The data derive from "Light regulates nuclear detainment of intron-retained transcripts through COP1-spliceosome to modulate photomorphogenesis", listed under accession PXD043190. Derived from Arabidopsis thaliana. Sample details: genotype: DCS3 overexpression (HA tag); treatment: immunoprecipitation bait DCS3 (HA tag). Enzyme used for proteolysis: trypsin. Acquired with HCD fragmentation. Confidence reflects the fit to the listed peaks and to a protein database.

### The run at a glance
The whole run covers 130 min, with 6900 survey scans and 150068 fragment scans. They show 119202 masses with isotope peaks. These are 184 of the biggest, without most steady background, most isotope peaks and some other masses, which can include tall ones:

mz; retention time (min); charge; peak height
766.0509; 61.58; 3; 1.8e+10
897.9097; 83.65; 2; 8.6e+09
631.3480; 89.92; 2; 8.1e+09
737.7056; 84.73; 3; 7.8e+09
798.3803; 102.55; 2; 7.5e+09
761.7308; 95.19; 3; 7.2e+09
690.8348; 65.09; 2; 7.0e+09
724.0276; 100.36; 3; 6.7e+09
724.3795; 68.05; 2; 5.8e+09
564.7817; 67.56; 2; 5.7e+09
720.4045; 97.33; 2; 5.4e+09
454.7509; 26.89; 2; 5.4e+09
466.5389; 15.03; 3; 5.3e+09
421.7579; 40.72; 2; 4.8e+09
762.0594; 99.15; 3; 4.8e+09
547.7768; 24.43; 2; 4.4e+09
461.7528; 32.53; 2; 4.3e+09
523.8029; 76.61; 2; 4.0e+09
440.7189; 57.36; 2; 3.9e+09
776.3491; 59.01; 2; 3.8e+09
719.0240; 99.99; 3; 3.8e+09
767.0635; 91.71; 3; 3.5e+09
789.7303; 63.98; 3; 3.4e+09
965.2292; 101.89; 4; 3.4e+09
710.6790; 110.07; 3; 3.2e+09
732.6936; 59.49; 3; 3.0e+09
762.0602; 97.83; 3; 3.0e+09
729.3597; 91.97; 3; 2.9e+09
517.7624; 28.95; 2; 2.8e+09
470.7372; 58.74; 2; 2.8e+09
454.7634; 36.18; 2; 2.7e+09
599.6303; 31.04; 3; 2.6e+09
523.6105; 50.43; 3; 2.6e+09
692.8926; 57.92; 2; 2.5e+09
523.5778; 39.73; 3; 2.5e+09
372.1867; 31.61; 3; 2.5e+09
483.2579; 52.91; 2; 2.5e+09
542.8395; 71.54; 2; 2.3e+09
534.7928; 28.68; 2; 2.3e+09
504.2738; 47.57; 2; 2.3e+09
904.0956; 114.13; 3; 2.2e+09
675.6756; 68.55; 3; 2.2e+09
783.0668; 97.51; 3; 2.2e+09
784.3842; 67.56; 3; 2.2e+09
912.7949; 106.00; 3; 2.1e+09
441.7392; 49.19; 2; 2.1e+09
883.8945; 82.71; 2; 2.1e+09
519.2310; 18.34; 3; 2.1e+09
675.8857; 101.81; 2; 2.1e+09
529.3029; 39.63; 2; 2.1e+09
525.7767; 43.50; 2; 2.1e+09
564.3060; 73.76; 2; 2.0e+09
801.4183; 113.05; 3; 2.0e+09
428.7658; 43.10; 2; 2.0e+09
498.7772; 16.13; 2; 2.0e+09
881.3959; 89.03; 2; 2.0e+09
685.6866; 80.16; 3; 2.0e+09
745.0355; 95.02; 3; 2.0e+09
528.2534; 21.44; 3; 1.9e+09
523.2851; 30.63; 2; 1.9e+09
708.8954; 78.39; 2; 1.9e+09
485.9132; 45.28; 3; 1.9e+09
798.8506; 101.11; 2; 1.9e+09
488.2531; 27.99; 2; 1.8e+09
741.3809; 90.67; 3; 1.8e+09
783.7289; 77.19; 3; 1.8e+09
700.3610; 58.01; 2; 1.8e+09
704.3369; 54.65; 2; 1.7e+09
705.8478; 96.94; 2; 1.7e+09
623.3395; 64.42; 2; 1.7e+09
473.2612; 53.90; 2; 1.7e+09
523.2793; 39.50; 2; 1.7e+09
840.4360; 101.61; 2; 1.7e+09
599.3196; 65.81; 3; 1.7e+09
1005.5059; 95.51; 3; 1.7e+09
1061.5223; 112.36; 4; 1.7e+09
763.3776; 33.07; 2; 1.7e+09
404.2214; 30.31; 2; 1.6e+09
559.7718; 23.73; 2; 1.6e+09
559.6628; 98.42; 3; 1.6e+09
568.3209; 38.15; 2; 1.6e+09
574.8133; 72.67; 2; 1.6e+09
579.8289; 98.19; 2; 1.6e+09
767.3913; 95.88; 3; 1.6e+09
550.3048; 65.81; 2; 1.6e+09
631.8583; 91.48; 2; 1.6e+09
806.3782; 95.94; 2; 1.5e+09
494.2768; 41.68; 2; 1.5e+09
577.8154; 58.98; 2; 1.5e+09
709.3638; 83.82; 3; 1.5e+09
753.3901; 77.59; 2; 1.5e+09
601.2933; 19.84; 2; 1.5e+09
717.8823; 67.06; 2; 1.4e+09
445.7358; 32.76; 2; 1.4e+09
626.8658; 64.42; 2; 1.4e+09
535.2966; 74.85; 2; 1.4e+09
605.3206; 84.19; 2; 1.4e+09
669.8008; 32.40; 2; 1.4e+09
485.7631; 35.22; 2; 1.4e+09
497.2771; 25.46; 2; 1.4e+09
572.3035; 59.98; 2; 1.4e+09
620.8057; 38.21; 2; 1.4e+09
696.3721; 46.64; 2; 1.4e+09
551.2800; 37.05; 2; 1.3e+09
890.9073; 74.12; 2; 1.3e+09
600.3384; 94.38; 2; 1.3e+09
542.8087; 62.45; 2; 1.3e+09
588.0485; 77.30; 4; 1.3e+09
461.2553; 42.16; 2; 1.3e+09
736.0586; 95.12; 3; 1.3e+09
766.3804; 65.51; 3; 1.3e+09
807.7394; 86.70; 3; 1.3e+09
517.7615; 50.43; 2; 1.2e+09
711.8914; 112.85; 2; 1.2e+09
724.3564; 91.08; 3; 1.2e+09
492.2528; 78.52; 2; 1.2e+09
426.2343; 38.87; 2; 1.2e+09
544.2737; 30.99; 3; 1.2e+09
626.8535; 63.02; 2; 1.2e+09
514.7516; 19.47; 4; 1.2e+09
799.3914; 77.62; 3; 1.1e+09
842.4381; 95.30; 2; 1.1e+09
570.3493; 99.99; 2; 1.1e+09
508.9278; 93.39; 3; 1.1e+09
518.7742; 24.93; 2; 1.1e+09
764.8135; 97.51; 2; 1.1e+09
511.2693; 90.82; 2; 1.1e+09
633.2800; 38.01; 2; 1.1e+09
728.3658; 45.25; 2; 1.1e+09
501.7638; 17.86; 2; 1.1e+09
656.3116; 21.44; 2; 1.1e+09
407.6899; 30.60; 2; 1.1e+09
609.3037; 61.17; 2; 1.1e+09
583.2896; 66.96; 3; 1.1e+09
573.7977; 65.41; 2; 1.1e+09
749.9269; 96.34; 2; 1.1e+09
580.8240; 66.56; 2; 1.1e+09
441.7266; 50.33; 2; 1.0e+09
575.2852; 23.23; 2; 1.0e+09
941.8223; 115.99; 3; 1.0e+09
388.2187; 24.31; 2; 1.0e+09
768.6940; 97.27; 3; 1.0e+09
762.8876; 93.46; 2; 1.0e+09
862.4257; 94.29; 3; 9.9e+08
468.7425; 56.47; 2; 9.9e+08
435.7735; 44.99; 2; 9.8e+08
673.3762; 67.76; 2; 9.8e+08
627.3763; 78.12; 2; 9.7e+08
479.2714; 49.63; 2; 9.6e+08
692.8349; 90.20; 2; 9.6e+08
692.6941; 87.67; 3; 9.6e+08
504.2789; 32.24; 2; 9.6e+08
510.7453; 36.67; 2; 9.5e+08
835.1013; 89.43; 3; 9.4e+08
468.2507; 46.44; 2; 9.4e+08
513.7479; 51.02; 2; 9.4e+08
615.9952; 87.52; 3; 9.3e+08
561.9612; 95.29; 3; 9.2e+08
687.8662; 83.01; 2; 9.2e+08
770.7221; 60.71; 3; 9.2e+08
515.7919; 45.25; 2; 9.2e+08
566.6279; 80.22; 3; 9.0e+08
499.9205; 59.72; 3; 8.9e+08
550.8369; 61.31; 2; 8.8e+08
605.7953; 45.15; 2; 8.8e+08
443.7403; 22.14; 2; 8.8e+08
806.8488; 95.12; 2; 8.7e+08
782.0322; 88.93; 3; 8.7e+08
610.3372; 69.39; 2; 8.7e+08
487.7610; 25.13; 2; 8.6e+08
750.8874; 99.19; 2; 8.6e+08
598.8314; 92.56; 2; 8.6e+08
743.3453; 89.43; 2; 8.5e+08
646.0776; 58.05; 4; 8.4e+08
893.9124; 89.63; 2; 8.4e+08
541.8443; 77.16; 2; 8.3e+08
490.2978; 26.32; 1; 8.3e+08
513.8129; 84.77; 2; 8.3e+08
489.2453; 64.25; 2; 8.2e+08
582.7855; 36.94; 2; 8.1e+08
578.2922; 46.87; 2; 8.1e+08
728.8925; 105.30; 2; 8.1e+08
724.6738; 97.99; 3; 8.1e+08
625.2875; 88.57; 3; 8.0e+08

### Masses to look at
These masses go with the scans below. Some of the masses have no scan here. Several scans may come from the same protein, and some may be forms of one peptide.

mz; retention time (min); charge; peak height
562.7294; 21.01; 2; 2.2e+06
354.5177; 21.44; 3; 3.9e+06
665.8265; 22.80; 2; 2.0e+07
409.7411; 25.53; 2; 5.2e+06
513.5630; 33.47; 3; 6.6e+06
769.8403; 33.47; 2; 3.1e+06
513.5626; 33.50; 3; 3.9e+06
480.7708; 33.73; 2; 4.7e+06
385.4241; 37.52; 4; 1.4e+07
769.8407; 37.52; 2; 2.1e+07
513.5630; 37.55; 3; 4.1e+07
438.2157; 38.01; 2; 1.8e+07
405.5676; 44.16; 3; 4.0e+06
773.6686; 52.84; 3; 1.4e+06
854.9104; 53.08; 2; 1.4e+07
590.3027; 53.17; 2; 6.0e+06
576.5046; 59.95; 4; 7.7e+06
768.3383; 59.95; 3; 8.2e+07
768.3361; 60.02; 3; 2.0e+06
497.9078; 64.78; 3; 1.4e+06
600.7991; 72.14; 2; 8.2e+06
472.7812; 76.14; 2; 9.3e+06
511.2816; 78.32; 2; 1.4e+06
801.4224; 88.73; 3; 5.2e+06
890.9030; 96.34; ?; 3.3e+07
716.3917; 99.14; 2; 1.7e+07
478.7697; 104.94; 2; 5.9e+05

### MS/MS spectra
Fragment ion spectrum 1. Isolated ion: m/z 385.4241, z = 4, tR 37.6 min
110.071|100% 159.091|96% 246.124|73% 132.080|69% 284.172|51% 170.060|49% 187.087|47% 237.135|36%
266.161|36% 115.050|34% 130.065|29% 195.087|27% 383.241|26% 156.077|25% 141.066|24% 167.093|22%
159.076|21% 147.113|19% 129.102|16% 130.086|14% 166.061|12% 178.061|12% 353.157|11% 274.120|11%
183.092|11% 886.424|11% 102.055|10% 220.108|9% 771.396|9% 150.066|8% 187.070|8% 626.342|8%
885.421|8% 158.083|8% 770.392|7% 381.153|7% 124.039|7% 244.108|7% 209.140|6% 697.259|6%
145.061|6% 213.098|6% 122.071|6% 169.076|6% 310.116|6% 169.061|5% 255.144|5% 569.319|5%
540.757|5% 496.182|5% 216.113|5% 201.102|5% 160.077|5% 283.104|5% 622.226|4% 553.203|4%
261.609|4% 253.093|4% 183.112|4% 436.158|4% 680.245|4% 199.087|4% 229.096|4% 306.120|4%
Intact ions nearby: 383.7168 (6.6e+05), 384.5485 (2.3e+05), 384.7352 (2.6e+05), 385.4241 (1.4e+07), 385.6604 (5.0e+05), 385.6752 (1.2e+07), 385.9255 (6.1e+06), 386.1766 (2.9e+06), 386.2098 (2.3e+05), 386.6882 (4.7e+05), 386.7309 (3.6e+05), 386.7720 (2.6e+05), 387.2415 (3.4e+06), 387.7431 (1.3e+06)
Fragment ions:
147.113 → y1 +K
284.172 → y2 +H
383.241 → y3 +V
569.319 → y4 +W
626.342 → y5 +G
770.392 → y7 +GS
885.421 → y8 +N[+0.9840]
274.120 → b2 +SW
129.102 → y1-H2O
130.086 → y1-NH3
266.161 → y2-H2O
246.124 → a2
310.116 → GHN[+0.9840] internal
381.153 → GEGH internal
102.055 → Imm-E
110.071 → Imm-H
159.091 → Imm-W
Proposed peptide: SWGEGHN[+0.9840]GSGWVHK
Confidence in the match: 0.98

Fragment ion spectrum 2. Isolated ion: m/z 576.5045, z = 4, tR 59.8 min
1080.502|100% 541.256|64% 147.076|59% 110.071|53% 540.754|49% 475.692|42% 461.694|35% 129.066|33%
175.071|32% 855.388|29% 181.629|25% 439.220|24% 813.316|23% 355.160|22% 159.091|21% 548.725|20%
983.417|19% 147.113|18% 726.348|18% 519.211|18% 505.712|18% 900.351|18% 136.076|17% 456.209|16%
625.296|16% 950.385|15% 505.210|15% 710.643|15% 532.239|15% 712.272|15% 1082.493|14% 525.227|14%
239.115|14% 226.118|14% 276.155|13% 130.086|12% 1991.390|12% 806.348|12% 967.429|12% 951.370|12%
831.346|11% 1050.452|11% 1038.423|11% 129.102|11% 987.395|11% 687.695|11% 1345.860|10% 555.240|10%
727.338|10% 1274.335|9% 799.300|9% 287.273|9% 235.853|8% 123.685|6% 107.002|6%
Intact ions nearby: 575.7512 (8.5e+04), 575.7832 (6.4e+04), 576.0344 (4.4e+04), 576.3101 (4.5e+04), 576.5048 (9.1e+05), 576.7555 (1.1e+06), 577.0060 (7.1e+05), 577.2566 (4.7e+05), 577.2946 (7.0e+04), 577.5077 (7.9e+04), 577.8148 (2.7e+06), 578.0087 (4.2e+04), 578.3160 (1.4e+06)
Fragment ions:
147.113 → y1 +K
276.155 → y2 +E
439.220 → y3 +Y
625.296 → y4 +W
726.348 → y5 +T
855.388 → y6 +E
1080.502 → y8 +PQ
540.754 → y8++
175.071 → b2 +SS
129.102 → y1-H2O
130.086 → y1-NH3
355.160 → y5-NH3++
532.239 → y8-NH3++
831.346 → b15-NH3++
147.076 → a2
226.118 → PQ internal
239.115 → TH internal
456.209 → PQET internal
110.071 → Imm-H
136.076 → Imm-Y
159.091 → Imm-W
541.256 → y8++ isotope
Proposed peptide: SSSGEHWDTHVPQETWYEK
Confidence in the match: 0.99

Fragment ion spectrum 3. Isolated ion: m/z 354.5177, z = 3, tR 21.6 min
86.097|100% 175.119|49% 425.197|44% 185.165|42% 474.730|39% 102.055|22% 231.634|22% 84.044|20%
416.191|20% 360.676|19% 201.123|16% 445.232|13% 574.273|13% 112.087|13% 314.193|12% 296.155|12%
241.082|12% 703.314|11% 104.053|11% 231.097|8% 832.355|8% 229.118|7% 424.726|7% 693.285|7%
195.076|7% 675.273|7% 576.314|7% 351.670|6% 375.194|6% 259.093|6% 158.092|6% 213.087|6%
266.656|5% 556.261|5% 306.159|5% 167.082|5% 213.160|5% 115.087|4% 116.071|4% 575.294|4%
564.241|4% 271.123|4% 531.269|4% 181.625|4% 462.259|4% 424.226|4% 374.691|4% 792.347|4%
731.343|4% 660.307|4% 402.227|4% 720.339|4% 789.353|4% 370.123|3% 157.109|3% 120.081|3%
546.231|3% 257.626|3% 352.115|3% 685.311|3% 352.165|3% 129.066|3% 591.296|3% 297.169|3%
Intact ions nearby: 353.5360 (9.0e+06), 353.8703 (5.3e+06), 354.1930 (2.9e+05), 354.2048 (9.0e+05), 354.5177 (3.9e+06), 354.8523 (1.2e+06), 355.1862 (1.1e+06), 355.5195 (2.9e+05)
Fragment ions:
175.119 → y1 +R
462.259 → y3 +MR
231.634 → y3++
591.296 → y4 +E
296.155 → y4++
720.339 → y5 +E
360.676 → y5++
425.197 → y6++ +E
474.730 → y7++ +V
213.160 → b2 +LV
157.109 → y1-H2O
158.092 → y1-NH3
314.193 → y2-NH3
445.232 → y3-NH3
574.273 → y4-NH3
703.314 → y5-NH3
351.670 → y5-H2O++
352.165 → y5-NH3++
832.355 → y6-NH3
416.191 → y6-H2O++
185.165 → a2
531.269 → prec++
201.123 → VE-CO internal
229.118 → VE internal
231.097 → EE-CO internal
241.082 → EE-H2O internal
259.093 → EE internal
546.231 → EEMR internal
84.044 → Imm-E-H2O
86.097 → Imm-L/I
102.055 → Imm-E
104.053 → Imm-M
112.087 → Imm-R-NH3
Proposed peptide: LVEEEMRR
Confidence in the match: 0.99

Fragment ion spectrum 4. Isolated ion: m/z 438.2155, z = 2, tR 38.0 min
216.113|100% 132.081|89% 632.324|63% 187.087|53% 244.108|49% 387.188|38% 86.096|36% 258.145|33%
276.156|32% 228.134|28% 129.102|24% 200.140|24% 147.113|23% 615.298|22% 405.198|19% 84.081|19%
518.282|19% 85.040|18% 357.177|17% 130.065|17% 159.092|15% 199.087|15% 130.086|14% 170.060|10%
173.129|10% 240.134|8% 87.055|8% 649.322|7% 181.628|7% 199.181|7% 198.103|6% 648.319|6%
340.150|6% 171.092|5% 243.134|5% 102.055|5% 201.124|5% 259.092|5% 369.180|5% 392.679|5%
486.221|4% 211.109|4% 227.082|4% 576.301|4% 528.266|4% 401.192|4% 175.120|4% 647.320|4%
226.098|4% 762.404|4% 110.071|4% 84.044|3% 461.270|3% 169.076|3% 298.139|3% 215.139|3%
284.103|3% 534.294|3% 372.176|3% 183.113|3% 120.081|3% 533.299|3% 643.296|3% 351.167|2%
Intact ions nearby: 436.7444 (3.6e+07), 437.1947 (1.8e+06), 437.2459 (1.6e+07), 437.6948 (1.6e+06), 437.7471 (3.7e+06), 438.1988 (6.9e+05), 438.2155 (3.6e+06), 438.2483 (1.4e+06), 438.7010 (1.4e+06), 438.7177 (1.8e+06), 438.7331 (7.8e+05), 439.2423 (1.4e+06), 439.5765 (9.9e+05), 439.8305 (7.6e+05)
Fragment ions:
147.113 → y1 +K
276.156 → y2 +E
405.198 → y3 +E
518.282 → y4 +L
632.324 → y5 +N
244.108 → b2 +GW
129.102 → y1-H2O
130.086 → y1-NH3
258.145 → y2-H2O
387.188 → y3-H2O
615.298 → y5-NH3
401.192 → y6-NH3++
226.098 → b2-H2O
216.113 → a2
200.140 → NL-CO internal
215.139 → LE-CO internal
228.134 → NL internal
243.134 → LE internal
259.092 → EE internal
357.177 → NLE internal
372.176 → LEE internal
486.221 → NLEE internal
84.044 → Imm-E-H2O
84.081 → Imm-K-NH3
86.096 → Imm-L/I
87.055 → Imm-N
102.055 → Imm-E
159.092 → Imm-W
Proposed peptide: GWNLEEK
Confidence in the match: 0.90

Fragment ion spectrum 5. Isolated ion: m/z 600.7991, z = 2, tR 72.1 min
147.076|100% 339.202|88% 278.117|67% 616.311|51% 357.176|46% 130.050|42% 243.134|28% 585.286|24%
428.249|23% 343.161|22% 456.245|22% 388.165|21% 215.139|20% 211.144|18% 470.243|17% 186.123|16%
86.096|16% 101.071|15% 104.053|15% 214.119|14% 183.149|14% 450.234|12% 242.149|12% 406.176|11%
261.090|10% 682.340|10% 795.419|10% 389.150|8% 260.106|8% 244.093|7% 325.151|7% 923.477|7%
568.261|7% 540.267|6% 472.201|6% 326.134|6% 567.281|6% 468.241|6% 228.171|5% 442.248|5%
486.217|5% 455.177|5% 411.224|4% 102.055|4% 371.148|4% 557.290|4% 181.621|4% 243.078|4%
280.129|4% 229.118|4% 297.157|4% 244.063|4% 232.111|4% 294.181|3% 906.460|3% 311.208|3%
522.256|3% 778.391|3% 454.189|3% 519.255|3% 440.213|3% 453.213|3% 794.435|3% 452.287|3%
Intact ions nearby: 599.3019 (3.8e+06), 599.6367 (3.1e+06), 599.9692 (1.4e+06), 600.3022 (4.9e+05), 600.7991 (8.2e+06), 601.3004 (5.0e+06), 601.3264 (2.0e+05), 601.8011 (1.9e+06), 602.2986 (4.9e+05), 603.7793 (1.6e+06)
Fragment ions:
147.076 → y1 +Q
278.117 → y2 +M
406.176 → y3 +Q
519.255 → y4 +L
616.311 → y5 +P
243.134 → b2 +LE
357.176 → b3 +N
456.245 → b4 +V
585.286 → b5 +E
682.340 → b6 +P
795.419 → b7 +L
923.477 → b8 +Q
130.050 → y1-NH3
260.106 → y2-H2O
261.090 → y2-NH3
388.165 → y3-H2O
389.150 → y3-NH3
567.281 → b5-H2O
568.261 → b5-NH3
778.391 → b7-NH3
906.460 → b8-NH3
215.139 → a2
428.249 → a4
557.290 → a5
183.149 → PL-CO internal
186.123 → NV-CO internal
211.144 → PL internal
214.119 → NV internal
229.118 → VE internal
242.149 → LQ internal
244.093 → EN internal
325.151 → ENV-H2O internal
339.202 → PLQ internal
343.161 → ENV internal
440.213 → NVEP internal
470.243 → PLQM internal
472.201 → ENVE internal
86.096 → Imm-L/I
101.071 → Imm-Q
102.055 → Imm-E
104.053 → Imm-M
Proposed peptide: LENVEPLQMQ
Confidence in the match: 0.99

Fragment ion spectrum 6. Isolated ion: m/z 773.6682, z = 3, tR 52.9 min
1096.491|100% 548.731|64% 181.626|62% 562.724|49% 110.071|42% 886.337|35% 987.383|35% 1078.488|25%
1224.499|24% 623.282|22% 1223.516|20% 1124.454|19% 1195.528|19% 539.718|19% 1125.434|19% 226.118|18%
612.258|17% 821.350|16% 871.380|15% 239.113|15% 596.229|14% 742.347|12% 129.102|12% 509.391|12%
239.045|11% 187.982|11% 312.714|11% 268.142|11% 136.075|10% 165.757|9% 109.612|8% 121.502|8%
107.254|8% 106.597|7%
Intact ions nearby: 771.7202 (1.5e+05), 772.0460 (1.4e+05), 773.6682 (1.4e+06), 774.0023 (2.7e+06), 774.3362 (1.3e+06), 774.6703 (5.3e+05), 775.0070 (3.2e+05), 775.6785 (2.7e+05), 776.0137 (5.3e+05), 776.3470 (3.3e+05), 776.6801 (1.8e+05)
Fragment ions:
742.347 → y5
871.380 → y6 +E
1096.491 → y8 +PQ
886.337 → b8
987.383 → b9 +T
1124.454 → b10 +H
562.724 → b10++
1223.516 → b11 +V
612.258 → b11++
129.102 → y1-H2O
623.282 → y4-H2O
1078.488 → y8-H2O
226.118 → PQ internal
239.113 → TH internal
821.350 → PQETW[+15.9949]Y internal
110.071 → Imm-H
136.075 → Imm-Y
Proposed peptide: SSSGEHWDTHVPQETW[+15.9949]YEK
Confidence in the match: 0.35
Could also be: anything else [0.65]

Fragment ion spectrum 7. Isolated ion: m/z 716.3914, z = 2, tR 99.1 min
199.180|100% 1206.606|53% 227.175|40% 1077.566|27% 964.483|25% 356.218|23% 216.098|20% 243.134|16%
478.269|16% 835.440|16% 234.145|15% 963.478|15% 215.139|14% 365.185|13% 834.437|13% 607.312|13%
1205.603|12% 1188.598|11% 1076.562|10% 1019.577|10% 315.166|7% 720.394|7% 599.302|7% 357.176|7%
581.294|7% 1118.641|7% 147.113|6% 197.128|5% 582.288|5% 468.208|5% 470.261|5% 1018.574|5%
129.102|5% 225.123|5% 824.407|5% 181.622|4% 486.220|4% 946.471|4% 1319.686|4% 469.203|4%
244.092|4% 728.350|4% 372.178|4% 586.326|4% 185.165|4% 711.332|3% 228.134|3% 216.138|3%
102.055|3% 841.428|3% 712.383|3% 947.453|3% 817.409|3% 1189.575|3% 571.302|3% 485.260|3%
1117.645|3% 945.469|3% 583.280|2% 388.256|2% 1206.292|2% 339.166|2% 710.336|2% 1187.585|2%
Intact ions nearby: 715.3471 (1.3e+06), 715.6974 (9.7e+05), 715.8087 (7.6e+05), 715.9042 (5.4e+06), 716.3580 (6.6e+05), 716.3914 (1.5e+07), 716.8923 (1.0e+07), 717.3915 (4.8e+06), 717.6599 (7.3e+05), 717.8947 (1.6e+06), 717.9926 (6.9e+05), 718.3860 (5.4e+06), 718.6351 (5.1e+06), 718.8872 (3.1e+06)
Fragment ions:
147.113 → y1 +K
234.145 → y2 +S
365.185 → y3 +M
478.269 → y4 +L
607.312 → y5 +E
720.394 → y6 +L
834.437 → y7 +N
963.478 → y8 +E
1076.562 → y9 +L
1205.603 → y10 +E
227.175 → b2 +LI
356.218 → b3 +E
712.383 → b6 +LEN
129.102 → y1-H2O
817.409 → y7-NH3
945.469 → y8-H2O
1187.585 → y10-H2O
199.180 → a2
215.139 → IE-CO internal
216.098 → EN-CO internal
225.123 → IE-H2O internal
228.134 → NL internal
243.134 → IE internal
244.092 → EN internal
339.166 → LEN-H2O internal
357.176 → LEN internal
372.178 → ELE internal
470.261 → LENL internal
485.260 → IELE internal
486.220 → ELEN internal
102.055 → Imm-E
Proposed peptide: LIELENLELMSK
Confidence in the match: 0.99

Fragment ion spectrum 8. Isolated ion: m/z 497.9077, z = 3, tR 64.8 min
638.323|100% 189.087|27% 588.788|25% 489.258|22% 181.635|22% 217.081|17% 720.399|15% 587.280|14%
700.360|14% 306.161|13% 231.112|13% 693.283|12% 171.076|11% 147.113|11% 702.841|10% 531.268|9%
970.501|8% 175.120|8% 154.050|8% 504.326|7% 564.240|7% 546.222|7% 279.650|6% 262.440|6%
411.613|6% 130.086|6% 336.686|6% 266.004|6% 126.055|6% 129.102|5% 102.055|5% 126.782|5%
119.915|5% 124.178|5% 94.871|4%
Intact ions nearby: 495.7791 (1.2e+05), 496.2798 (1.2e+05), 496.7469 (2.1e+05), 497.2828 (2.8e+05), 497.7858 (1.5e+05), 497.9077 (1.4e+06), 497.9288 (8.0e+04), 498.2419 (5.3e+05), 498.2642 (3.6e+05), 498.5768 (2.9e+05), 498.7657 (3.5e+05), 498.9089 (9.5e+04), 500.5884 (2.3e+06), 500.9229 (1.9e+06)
Fragment ions:
175.120 → y1 +R
306.161 → y2 +M
564.240 → y4 +EE
693.283 → y5 +E
531.268 → y8++ +RLV
588.788 → y9++ +D
638.323 → y10++ +V
702.841 → y11++ +E
217.081 → b2 +SE
587.280 → b5 +VDR
700.360 → b6 +L
189.087 → a2
102.055 → Imm-E
Proposed peptide: SEVDRLVEEEMR
Confidence in the match: 0.99

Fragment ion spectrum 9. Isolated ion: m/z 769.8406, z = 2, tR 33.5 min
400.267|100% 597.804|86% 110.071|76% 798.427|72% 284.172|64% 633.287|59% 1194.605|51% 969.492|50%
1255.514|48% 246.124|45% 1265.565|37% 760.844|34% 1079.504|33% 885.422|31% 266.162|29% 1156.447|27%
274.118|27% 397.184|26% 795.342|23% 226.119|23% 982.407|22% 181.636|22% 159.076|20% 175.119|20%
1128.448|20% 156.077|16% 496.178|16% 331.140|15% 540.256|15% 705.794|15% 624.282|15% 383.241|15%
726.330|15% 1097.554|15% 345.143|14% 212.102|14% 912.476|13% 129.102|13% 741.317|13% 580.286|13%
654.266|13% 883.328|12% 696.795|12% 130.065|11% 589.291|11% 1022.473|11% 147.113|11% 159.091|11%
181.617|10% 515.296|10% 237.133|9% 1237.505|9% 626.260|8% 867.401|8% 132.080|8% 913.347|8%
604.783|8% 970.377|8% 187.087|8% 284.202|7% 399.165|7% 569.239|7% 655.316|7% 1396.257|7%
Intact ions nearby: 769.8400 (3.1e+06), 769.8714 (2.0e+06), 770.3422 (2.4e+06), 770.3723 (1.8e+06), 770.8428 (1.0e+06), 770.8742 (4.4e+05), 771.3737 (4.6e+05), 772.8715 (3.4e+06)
The same neutral mass as scan 1, in a different charge state, but 4 min earlier. The peaks in common include that scan's b2, y1, y2, y3 and y8.
Fragment ions:
147.113 → y1 +K
284.172 → y2 +H
383.241 → y3 +V
885.422 → y8
1022.473 → y9 +H
1079.504 → y10 +G
540.256 → y10++
604.783 → y11++ +E
1265.565 → y12 +G
633.287 → y12++
726.330 → y13++ +W
274.118 → b2 +SW
331.140 → b3 +G
654.266 → b6 +EGH
913.347 → b9 +N[+0.9840]GS
970.377 → b10 +G
1156.447 → b11 +W
1255.514 → b12 +V
696.795 → b13++ +H
129.102 → y1-H2O
266.162 → y2-H2O
867.401 → y8-H2O
624.282 → y12-H2O++
1237.505 → b12-H2O
246.124 → a2
1128.448 → a11
760.844 → prec-H2O++
237.133 → VH internal
110.071 → Imm-H
159.091 → Imm-W
Proposed peptide: SWGEGHN[+0.9840]GSGWVHK
Confidence in the match: 0.90

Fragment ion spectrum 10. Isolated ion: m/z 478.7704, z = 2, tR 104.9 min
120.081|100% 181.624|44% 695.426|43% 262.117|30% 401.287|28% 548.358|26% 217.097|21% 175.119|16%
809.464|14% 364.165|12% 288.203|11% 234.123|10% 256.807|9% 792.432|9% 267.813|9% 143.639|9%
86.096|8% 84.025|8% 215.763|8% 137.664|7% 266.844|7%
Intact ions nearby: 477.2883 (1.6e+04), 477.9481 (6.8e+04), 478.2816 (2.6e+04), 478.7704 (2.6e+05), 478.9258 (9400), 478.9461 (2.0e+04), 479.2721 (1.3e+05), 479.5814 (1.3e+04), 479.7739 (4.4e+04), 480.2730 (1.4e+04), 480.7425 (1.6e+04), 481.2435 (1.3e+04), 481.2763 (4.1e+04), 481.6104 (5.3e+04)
Fragment ions:
175.119 → y1 +R
288.203 → y2 +L
401.287 → y3 +L
548.358 → y4 +F
695.426 → y5 +F
809.464 → y6 +N
262.117 → b2 +FN
792.432 → y6-NH3
234.123 → a2
86.096 → Imm-L/I
120.081 → Imm-F
Proposed peptide: FNFFLLR
Confidence in the match: 0.99

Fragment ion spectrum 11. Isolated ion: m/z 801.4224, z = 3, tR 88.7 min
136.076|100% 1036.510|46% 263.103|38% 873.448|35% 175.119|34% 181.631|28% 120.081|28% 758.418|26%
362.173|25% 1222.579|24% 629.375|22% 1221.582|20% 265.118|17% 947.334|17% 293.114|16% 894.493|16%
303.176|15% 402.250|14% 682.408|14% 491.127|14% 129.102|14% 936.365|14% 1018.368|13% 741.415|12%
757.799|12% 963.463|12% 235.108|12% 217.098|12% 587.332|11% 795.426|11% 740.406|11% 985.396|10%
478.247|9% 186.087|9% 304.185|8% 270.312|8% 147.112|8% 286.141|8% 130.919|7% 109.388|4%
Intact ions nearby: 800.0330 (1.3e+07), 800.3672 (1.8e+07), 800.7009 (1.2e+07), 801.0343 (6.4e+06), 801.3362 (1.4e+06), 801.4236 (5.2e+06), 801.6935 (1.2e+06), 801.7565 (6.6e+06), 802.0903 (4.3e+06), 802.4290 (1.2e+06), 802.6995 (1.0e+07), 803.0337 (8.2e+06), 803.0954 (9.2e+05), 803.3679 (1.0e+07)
Fragment ions: no ion series assigned
Proposed peptide: unassigned

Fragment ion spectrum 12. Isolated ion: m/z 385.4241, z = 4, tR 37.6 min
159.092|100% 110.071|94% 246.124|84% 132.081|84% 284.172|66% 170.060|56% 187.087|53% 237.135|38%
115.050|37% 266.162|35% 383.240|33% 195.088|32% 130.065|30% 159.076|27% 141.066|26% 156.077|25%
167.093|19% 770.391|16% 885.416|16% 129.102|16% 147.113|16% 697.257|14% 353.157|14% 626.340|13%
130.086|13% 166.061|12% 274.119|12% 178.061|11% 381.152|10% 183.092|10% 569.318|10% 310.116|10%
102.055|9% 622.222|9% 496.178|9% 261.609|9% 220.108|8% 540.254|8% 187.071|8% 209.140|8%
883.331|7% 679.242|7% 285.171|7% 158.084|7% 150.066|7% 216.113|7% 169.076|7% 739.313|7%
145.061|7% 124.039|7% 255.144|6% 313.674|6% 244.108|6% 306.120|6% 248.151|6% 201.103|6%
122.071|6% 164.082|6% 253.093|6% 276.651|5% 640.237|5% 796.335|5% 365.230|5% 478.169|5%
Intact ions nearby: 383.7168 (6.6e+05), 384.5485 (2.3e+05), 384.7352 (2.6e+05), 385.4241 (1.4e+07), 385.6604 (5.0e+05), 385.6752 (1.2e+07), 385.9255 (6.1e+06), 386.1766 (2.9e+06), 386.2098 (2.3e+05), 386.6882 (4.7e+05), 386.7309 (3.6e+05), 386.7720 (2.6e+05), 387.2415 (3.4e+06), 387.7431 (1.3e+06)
Same precursor as scan 1 and at about the same time. Recurring here: that scan's b2, y1, y2, y3, y4, y5, y7 and y8.
Fragment ions:
147.113 → y1 +K
284.172 → y2 +H
383.240 → y3 +V
569.318 → y4 +W
626.340 → y5 +G
313.674 → y5++
770.391 → y7 +GS
885.416 → y8 +N[+0.9840]
540.254 → y10++ +GH
274.119 → b2 +SW
129.102 → y1-H2O
130.086 → y1-NH3
266.162 → y2-H2O
365.230 → y3-H2O
276.651 → y4-NH3++
246.124 → a2
310.116 → GHN[+0.9840] internal
381.152 → GEGH internal
102.055 → Imm-E
110.071 → Imm-H
159.092 → Imm-W
Proposed peptide: SWGEGHN[+0.9840]GSGWVHK
Confidence in the match: 0.98

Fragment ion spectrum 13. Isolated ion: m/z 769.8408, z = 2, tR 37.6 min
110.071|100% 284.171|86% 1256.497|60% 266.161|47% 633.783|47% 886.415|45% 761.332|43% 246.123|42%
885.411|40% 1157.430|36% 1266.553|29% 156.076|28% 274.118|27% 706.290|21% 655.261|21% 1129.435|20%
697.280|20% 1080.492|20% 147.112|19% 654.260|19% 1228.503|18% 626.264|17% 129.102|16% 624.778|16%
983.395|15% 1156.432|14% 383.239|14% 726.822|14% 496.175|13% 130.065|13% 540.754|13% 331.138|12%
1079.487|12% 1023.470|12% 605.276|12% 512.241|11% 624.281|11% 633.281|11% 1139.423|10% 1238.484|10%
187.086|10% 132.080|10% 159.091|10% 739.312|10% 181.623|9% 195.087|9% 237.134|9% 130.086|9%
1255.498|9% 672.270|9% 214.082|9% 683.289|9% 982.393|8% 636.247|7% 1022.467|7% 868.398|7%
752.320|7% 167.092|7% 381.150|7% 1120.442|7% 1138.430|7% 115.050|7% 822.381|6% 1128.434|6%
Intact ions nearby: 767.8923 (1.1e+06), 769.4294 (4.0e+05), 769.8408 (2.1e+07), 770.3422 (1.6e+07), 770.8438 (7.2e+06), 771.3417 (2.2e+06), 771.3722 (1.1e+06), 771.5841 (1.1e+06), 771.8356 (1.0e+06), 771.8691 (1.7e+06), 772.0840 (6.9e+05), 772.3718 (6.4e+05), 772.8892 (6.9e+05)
The same neutral mass as scan 1, in a different charge state and at about the same time. Recurring here: scan 1's b2, y1, y2, y3 and y8.
Fragment ions:
147.112 → y1 +K
284.171 → y2 +H
383.239 → y3 +V
885.411 → y8
1022.467 → y9 +H
1079.487 → y10 +G
633.281 → y12++ +GE
274.118 → b2 +SW
331.138 → b3 +G
654.260 → b6 +EGH
1156.432 → b11
1255.498 → b12 +V
129.102 → y1-H2O
130.086 → y1-NH3
266.161 → y2-H2O
868.398 → y8-NH3
624.281 → y12-H2O++
624.778 → y12-NH3++
636.247 → b6-H2O
1138.430 → b11-H2O
1139.423 → b11-NH3
1238.484 → b12-NH3
246.123 → a2
626.264 → a6
1128.434 → a11
761.332 → prec-NH3++
167.092 → GH-CO internal
195.087 → GH internal
237.134 → VH internal
381.150 → GEGH internal
110.071 → Imm-H
159.091 → Imm-W
886.415 → y8 isotope
Proposed peptide: SWGEGHN[+0.9840]GSGWVHK
Confidence in the match: 0.60
Could also be: anything else [0.40]

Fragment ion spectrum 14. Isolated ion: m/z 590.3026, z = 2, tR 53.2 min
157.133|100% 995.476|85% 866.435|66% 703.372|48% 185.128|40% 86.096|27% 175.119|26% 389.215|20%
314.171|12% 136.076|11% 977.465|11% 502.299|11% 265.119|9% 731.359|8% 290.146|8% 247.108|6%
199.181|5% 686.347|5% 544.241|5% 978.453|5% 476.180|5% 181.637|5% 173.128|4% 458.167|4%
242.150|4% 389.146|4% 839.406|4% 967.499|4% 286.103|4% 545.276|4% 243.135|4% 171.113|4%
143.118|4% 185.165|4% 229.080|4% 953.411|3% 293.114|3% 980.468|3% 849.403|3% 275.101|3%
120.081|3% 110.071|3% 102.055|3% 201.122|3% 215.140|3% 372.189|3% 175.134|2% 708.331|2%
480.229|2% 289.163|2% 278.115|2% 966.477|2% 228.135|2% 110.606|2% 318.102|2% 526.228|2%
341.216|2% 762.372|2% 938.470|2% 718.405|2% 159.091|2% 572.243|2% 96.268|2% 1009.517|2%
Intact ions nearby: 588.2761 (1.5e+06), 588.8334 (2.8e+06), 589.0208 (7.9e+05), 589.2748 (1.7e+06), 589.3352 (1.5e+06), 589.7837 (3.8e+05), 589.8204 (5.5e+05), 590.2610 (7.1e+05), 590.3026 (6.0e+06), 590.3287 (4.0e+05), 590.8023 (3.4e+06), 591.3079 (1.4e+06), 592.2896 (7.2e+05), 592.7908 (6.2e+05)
Fragment ions:
175.119 → y1 +R
290.146 → y2 +D
389.215 → y3 +V
502.299 → y4 +I
703.372 → y6 +NS
866.435 → y7 +Y
995.476 → y8 +E
185.128 → b2 +AI
314.171 → b3 +E
372.189 → y3-NH3
686.347 → y6-NH3
849.403 → y7-NH3
977.465 → y8-H2O
978.453 → y8-NH3
157.133 → a2
173.128 → SI-CO internal
201.122 → SI internal
215.140 → IE-CO internal
243.135 → IE internal
265.119 → EY-CO internal
275.101 → EY-H2O internal
278.115 → YN internal
293.114 → EY internal
86.096 → Imm-L/I
102.055 → Imm-E
136.076 → Imm-Y
Proposed peptide: AIEYNSIVDR
Confidence in the match: 0.99

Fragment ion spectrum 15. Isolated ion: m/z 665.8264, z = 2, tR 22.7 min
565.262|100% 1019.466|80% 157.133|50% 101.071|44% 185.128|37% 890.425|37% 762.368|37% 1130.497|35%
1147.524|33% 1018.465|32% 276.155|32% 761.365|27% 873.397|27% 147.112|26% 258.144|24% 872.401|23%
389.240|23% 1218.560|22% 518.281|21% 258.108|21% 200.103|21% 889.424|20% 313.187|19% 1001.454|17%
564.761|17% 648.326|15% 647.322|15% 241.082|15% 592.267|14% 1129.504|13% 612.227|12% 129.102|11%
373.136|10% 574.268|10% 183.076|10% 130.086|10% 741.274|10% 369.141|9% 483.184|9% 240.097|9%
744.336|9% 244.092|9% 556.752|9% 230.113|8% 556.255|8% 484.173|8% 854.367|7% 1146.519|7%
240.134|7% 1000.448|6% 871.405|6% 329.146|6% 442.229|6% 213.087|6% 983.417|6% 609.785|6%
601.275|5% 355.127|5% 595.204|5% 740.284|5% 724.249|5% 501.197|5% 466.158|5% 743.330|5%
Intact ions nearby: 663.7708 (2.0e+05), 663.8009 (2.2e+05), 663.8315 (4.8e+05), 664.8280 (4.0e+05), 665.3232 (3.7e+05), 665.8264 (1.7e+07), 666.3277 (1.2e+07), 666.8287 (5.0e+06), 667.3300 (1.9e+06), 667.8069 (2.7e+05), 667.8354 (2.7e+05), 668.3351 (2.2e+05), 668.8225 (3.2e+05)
Fragment ions:
147.112 → y1 +K
276.155 → y2 +E
389.240 → y3 +I
518.281 → y4 +E
647.322 → y5 +E
761.365 → y6 +N
889.424 → y7 +Q
1018.465 → y8 +E
1146.519 → y9 +Q
185.128 → b2 +LA
313.187 → b3 +Q
442.229 → b4 +E
129.102 → y1-H2O
130.086 → y1-NH3
258.144 → y2-H2O
744.336 → y6-NH3
871.405 → y7-H2O
872.401 → y7-NH3
1000.448 → y8-H2O
1129.504 → y9-NH3
564.761 → y9-H2O++
157.133 → a2
200.103 → AQ internal
230.113 → QE-CO internal
240.097 → QE-H2O internal
244.092 → NE internal
258.108 → QE internal
329.146 → AQE internal
355.127 → NEE-H2O internal
373.136 → NEE internal
501.197 → EQNE internal
101.071 → Imm-Q
Proposed peptide: LAQEQNEEIEK
Confidence in the match: 0.99

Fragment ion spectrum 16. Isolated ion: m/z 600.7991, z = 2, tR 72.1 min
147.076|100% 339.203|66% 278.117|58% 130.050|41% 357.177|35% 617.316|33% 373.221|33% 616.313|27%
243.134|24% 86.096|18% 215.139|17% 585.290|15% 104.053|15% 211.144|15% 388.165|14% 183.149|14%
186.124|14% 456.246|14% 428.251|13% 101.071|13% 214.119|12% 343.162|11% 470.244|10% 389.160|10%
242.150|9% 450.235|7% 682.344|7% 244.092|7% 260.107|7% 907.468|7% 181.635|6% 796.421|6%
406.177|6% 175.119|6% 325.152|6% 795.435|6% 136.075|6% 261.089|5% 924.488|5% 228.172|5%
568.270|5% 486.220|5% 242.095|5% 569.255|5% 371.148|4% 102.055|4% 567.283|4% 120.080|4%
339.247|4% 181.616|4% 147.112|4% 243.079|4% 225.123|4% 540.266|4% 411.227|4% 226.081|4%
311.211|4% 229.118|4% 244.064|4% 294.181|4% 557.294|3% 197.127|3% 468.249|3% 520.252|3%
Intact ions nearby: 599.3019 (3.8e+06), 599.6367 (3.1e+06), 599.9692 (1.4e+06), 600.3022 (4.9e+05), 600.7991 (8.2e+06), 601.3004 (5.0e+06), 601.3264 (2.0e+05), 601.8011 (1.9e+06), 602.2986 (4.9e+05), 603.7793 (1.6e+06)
Same precursor as scan 5 and at about the same time. Recurring here: that scan's b4, b5, b6, b7, y1, y2, y3 and y5.
Fragment ions:
147.076 → y1 +Q
278.117 → y2 +M
406.177 → y3 +Q
616.313 → y5 +PL
243.134 → b2 +LE
357.177 → b3 +N
456.246 → b4 +V
585.290 → b5 +E
682.344 → b6 +P
795.435 → b7 +L
130.050 → y1-NH3
260.107 → y2-H2O
261.089 → y2-NH3
388.165 → y3-H2O
225.123 → b2-H2O
567.283 → b5-H2O
215.139 → a2
428.251 → a4
557.294 → a5
183.149 → PL-CO internal
186.124 → NV-CO internal
211.144 → PL internal
214.119 → NV internal
226.081 → EN-H2O internal
229.118 → VE internal
242.150 → LQ internal
244.092 → EN internal
325.152 → ENV-H2O internal
339.203 → PLQ internal
343.162 → ENV internal
468.249 → EPLQ internal
470.244 → PLQM internal
86.096 → Imm-L/I
101.071 → Imm-Q
102.055 → Imm-E
104.053 → Imm-M
Proposed peptide: LENVEPLQMQ
Confidence in the match: 0.99

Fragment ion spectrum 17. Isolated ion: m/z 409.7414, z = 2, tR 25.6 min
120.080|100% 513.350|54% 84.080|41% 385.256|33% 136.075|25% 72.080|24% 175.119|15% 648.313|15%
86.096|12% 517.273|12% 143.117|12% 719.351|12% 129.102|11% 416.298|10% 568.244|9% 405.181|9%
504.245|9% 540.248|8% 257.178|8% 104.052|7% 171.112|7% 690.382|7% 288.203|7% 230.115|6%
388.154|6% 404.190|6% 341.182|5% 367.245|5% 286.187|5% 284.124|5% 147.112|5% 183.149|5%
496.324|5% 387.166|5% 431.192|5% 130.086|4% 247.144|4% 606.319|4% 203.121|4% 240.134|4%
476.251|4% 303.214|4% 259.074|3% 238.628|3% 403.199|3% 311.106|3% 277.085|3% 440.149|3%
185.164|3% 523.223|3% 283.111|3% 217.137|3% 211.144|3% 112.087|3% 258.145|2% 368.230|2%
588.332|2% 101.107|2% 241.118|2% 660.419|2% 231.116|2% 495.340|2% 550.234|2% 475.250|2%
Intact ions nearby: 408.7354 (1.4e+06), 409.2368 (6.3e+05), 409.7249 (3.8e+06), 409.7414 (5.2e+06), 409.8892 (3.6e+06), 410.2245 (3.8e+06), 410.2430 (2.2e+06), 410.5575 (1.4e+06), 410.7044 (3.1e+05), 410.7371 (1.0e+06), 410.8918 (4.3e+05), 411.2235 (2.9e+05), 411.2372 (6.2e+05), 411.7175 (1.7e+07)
Fragment ions: no ion series assigned
Proposed peptide: unassigned

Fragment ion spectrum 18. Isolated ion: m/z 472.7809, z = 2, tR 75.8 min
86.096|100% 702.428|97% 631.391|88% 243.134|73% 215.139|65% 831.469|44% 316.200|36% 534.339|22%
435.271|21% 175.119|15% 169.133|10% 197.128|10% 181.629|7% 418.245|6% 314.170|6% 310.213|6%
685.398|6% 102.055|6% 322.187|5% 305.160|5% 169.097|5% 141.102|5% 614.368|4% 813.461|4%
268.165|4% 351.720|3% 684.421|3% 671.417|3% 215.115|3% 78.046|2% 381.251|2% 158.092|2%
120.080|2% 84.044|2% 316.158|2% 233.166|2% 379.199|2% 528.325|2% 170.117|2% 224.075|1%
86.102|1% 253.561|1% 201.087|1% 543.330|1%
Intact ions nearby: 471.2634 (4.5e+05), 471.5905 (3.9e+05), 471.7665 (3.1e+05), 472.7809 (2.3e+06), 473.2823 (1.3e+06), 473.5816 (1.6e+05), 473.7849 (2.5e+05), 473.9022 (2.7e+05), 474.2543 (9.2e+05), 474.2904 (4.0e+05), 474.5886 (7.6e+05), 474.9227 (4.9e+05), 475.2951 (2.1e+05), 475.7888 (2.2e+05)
Fragment ions:
175.119 → y1 +R
322.187 → y2 +F
435.271 → y3 +L
534.339 → y4 +V
631.391 → y5 +P
316.200 → y5++
702.428 → y6 +A
351.720 → y6++
831.469 → y7 +E
243.134 → b2 +IE
314.170 → b3 +A
158.092 → y1-NH3
305.160 → y2-NH3
418.245 → y3-NH3
614.368 → y5-NH3
685.398 → y6-NH3
813.461 → y7-H2O
215.139 → a2
141.102 → AP-CO internal
169.097 → AP internal
169.133 → PV-CO internal
197.128 → PV internal
201.087 → EA internal
268.165 → APV internal
310.213 → PVL internal
381.251 → APVL internal
84.044 → Imm-E-H2O
86.096 → Imm-L/I
102.055 → Imm-E
120.080 → Imm-F
Proposed peptide: IEAPVLFR
Confidence in the match: 0.99

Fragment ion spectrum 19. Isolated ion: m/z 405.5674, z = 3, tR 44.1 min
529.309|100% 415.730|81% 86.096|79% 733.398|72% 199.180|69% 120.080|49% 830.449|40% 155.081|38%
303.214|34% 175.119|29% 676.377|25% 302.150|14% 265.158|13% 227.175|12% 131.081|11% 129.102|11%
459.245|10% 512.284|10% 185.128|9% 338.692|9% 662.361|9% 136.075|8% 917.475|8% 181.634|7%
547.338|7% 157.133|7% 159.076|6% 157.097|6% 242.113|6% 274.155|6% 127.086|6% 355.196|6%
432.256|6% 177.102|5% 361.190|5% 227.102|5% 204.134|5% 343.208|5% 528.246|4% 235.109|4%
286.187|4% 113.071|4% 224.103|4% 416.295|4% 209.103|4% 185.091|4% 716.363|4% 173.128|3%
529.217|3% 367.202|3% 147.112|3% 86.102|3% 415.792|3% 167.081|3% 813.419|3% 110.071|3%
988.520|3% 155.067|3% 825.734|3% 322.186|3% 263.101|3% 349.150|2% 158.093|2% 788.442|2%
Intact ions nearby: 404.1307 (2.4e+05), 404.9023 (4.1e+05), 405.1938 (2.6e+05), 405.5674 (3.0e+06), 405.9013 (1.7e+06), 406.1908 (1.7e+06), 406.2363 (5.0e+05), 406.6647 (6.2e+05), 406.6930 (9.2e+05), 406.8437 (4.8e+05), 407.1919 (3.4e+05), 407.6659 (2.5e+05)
Fragment ions:
175.119 → y1 +R
303.214 → y2 +K
432.256 → y3 +E
529.309 → y4 +P
265.158 → y4++
676.377 → y5 +F
338.692 → y5++
733.398 → y6 +G
367.202 → y6++
830.449 → y7 +P
415.730 → y7++
917.475 → y8 +S
459.245 → y8++
988.520 → y9 +A
227.175 → b2 +LI
158.093 → y1-NH3
286.187 → y2-NH3
512.284 → y4-NH3
813.419 → y7-NH3
199.180 → a2
127.086 → PG-CO internal
131.081 → AS-CO internal
155.081 → PG internal
157.097 → SP-CO internal
157.133 → IA-CO internal
159.076 → AS internal
167.081 → SP-H2O internal
185.091 → SP internal
185.128 → IA internal
224.103 → SPG-H2O internal
227.102 → PE internal
242.113 → SPG internal
302.150 → PGF internal
355.196 → PEK internal
528.246 → PGFPE internal
86.096 → Imm-L/I
120.080 → Imm-F
Proposed peptide: LIASPGFPEKR
Confidence in the match: 0.99

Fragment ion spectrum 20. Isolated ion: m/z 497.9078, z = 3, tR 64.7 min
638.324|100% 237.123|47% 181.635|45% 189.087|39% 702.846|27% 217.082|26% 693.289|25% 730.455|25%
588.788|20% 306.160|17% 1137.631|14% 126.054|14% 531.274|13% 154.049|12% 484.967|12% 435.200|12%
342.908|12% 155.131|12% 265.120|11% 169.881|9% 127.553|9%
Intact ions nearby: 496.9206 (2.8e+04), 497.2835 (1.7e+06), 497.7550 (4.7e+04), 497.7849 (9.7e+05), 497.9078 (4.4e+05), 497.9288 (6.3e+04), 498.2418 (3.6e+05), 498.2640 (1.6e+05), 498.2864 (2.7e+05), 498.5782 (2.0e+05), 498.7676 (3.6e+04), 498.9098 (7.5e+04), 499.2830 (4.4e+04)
The same precursor as scan 8 and at about the same time. Recurring here: scan 8's b2, y2, y5, y8++, y9++, y10++ and y11++.
Fragment ions:
306.160 → y2 +MR
435.200 → y3 +E
693.289 → y5 +EE
531.274 → y8++ +RLV
588.788 → y9++ +D
638.324 → y10++ +V
702.846 → y11++ +E
217.082 → b2 +SE
189.087 → a2
Proposed peptide: SEVDRLVEEEMR
Confidence in the match: 0.99

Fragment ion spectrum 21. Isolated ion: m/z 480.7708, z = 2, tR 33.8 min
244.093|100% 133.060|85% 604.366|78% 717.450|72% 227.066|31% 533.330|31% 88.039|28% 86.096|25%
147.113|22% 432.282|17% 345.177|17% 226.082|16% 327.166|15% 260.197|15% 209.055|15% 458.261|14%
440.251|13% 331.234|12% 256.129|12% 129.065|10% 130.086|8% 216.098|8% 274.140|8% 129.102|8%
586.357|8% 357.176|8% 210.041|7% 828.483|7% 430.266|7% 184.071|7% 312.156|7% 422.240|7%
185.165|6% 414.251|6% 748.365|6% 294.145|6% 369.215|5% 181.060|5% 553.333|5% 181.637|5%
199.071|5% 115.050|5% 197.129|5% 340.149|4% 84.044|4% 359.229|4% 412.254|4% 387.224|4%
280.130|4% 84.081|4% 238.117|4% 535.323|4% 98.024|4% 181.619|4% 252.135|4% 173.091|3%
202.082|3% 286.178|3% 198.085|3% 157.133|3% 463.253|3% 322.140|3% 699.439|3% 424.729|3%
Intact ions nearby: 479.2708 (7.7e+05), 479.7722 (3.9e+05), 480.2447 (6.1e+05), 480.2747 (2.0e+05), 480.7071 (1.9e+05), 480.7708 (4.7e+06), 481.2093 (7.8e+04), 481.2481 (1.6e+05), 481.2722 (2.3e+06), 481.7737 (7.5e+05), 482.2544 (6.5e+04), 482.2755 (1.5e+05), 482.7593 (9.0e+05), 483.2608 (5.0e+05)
Fragment ions:
147.113 → y1 +K
260.197 → y2 +I
331.234 → y3 +A
432.282 → y4 +T
533.330 → y5 +T
604.366 → y6 +A
717.450 → y7 +L
359.229 → y7++
244.093 → b2 +DQ
357.176 → b3 +L
129.102 → y1-H2O
130.086 → y1-NH3
586.357 → y6-H2O
699.439 → y7-H2O
828.483 → y8-NH3
414.251 → y8-H2O++
226.082 → b2-H2O
227.066 → b2-NH3
340.149 → b3-NH3
88.039 → a1
216.098 → a2
173.091 → AT internal
256.129 → ATT-H2O internal
274.140 → ATT internal
286.178 → LAT internal
345.177 → ATTA internal
387.224 → LATT internal
84.044 → Imm-Q-NH3
84.081 → Imm-K-NH3
86.096 → Imm-L/I
Proposed peptide: DQLATTAIK
Confidence in the match: 0.99

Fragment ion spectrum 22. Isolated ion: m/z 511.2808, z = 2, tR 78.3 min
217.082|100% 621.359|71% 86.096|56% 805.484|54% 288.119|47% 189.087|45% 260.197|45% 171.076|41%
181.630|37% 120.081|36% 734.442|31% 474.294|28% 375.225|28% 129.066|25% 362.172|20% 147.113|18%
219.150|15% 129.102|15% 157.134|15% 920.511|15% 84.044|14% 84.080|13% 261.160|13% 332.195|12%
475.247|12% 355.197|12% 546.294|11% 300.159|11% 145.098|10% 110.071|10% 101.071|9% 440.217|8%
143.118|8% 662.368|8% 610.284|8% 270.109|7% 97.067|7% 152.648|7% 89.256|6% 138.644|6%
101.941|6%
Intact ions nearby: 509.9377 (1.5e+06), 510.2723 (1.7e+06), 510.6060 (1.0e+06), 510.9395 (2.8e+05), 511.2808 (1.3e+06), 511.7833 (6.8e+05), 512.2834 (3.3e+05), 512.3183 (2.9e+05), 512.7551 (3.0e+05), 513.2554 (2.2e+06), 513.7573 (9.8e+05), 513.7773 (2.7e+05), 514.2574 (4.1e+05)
Fragment ions:
147.113 → y1 +K
260.197 → y2 +L
375.225 → y3 +D
474.294 → y4 +V
621.359 → y5 +F
734.442 → y6 +L
805.484 → y7 +A
920.511 → y8 +D
217.082 → b2 +TD
288.119 → b3 +A
129.102 → y1-H2O
270.109 → b3-H2O
189.087 → a2
261.160 → LF internal
332.195 → ALF internal
362.172 → FVD internal
84.080 → Imm-K-NH3
86.096 → Imm-L/I
120.081 → Imm-F
Proposed peptide: TDALFVDLK
Confidence in the match: 0.99

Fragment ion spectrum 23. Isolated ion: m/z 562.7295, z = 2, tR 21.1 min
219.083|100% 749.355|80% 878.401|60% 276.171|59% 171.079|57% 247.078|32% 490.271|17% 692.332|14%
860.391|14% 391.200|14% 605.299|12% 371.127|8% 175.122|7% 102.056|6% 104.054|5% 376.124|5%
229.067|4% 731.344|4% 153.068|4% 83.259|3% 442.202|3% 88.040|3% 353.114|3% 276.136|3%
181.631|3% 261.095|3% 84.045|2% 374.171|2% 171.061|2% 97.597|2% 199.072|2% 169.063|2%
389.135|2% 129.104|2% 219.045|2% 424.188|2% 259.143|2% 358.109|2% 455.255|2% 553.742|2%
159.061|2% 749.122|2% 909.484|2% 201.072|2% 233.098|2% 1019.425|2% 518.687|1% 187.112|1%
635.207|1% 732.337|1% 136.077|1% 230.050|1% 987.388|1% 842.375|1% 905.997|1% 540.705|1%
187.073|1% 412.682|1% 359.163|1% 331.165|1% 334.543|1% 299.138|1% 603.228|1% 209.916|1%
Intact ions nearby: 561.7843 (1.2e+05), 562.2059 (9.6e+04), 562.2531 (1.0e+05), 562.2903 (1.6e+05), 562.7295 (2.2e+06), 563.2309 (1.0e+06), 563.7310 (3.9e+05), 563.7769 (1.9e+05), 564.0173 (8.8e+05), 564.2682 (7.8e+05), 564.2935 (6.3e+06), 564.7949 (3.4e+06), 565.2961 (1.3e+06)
Fragment ions:
175.122 → y1 +R
276.171 → y2 +T
391.200 → y3 +D
490.271 → y4 +V
605.299 → y5 +D
692.332 → y6 +S
749.355 → y7 +G
878.401 → y8 +E
247.078 → b2 +DM
376.124 → b3 +E
635.207 → b6 +GSD
259.143 → y2-NH3
374.171 → y3-NH3
731.344 → y7-H2O
860.391 → y8-H2O
229.067 → b2-H2O
358.109 → b3-H2O
88.040 → a1
219.083 → a2
169.063 → EG-H2O internal
187.073 → EG internal
233.098 → ME-CO internal
261.095 → ME internal
359.163 → GSDV internal
389.135 → EGSD internal
84.045 → Imm-E-H2O
102.056 → Imm-E
104.054 → Imm-M
Proposed peptide: DMEGSDVDTR
Confidence in the match: 0.99

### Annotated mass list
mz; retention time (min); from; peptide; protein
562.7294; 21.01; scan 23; DMEGSDVDTR; CAS
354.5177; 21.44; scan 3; LVEEEMRR; MOS4
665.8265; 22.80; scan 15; LAQEQNEEIEK; MOS4
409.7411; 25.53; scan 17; unknown; -
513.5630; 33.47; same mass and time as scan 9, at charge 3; SWGEGHN[+0.9840]GSGWVHK; LESV
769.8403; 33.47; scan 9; SWGEGHN[+0.9840]GSGWVHK; LESV
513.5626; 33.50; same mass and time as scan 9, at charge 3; SWGEGHN[+0.9840]GSGWVHK; LESV
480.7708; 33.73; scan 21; DQLATTAIK; CAS
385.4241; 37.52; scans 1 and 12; SWGEGHN[+0.9840]GSGWVHK; LESV
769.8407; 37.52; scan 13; SWGEGHN[+0.9840]GSGWVHK (uncertain); LESV, if the peptide is right
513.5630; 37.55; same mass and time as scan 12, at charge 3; SWGEGHN[+0.9840]GSGWVHK; LESV
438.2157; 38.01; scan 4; GWNLEEK; MOS4
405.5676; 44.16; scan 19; LIASPGFPEKR; GAMMA-ADR (or a close relative)
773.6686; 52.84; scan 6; SSSGEHWDTHVPQETW[+15.9949]YEK (only a guess); LESV, if the peptide is right
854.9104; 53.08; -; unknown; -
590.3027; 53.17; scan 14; AIEYNSIVDR; GAMMA-ADR
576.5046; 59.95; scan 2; SSSGEHWDTHVPQETWYEK; LESV
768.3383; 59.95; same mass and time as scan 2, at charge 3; SSSGEHWDTHVPQETWYEK; LESV
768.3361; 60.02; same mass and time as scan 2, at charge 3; SSSGEHWDTHVPQETWYEK; LESV
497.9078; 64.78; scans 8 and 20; SEVDRLVEEEMR; MOS4
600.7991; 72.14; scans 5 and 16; LENVEPLQMQ; MOS4
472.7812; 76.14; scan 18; IEAPVLFR; OST48
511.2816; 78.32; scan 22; TDALFVDLK; CAS
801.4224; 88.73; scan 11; unknown; -
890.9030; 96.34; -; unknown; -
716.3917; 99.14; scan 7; LIELENLELMSK; MOS4
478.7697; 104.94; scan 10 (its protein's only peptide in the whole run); FNFFLLR; TOPP6 (rests on one peptide)

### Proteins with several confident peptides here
- Scans 1, 2, 9 and 12: 2 peptides of Protein LIKE EARLY STARVATION, chloroplastic (LESV, Q5EAH9). These scans cover residues 517-530 and 534-552 of its 578 residues. Scans 6 and 13 may belong here too.
- Scans 3, 4, 5, 7, 8, 15, 16 and 20: 6 peptides of Pre-mRNA-splicing factor SPF27 homolog (MOS4, Q949S9). These scans cover residues 47-59, 138-149, 172-182 and 237-253 of its 253 residues.
- Scans 14 and 19: 2 peptides of AP-1 complex subunit gamma-1 (GAMMA-ADR, Q84K16). These scans cover residues 76-86 and 569-578 of its 876 residues. 1 of the peptides could also come from a close relative.
- Scans 21, 22 and 23: 3 peptides of Exportin-2 (CAS, Q9ZPY7). These scans cover residues 172-180, 319-327 and 380-389 of its 972 residues.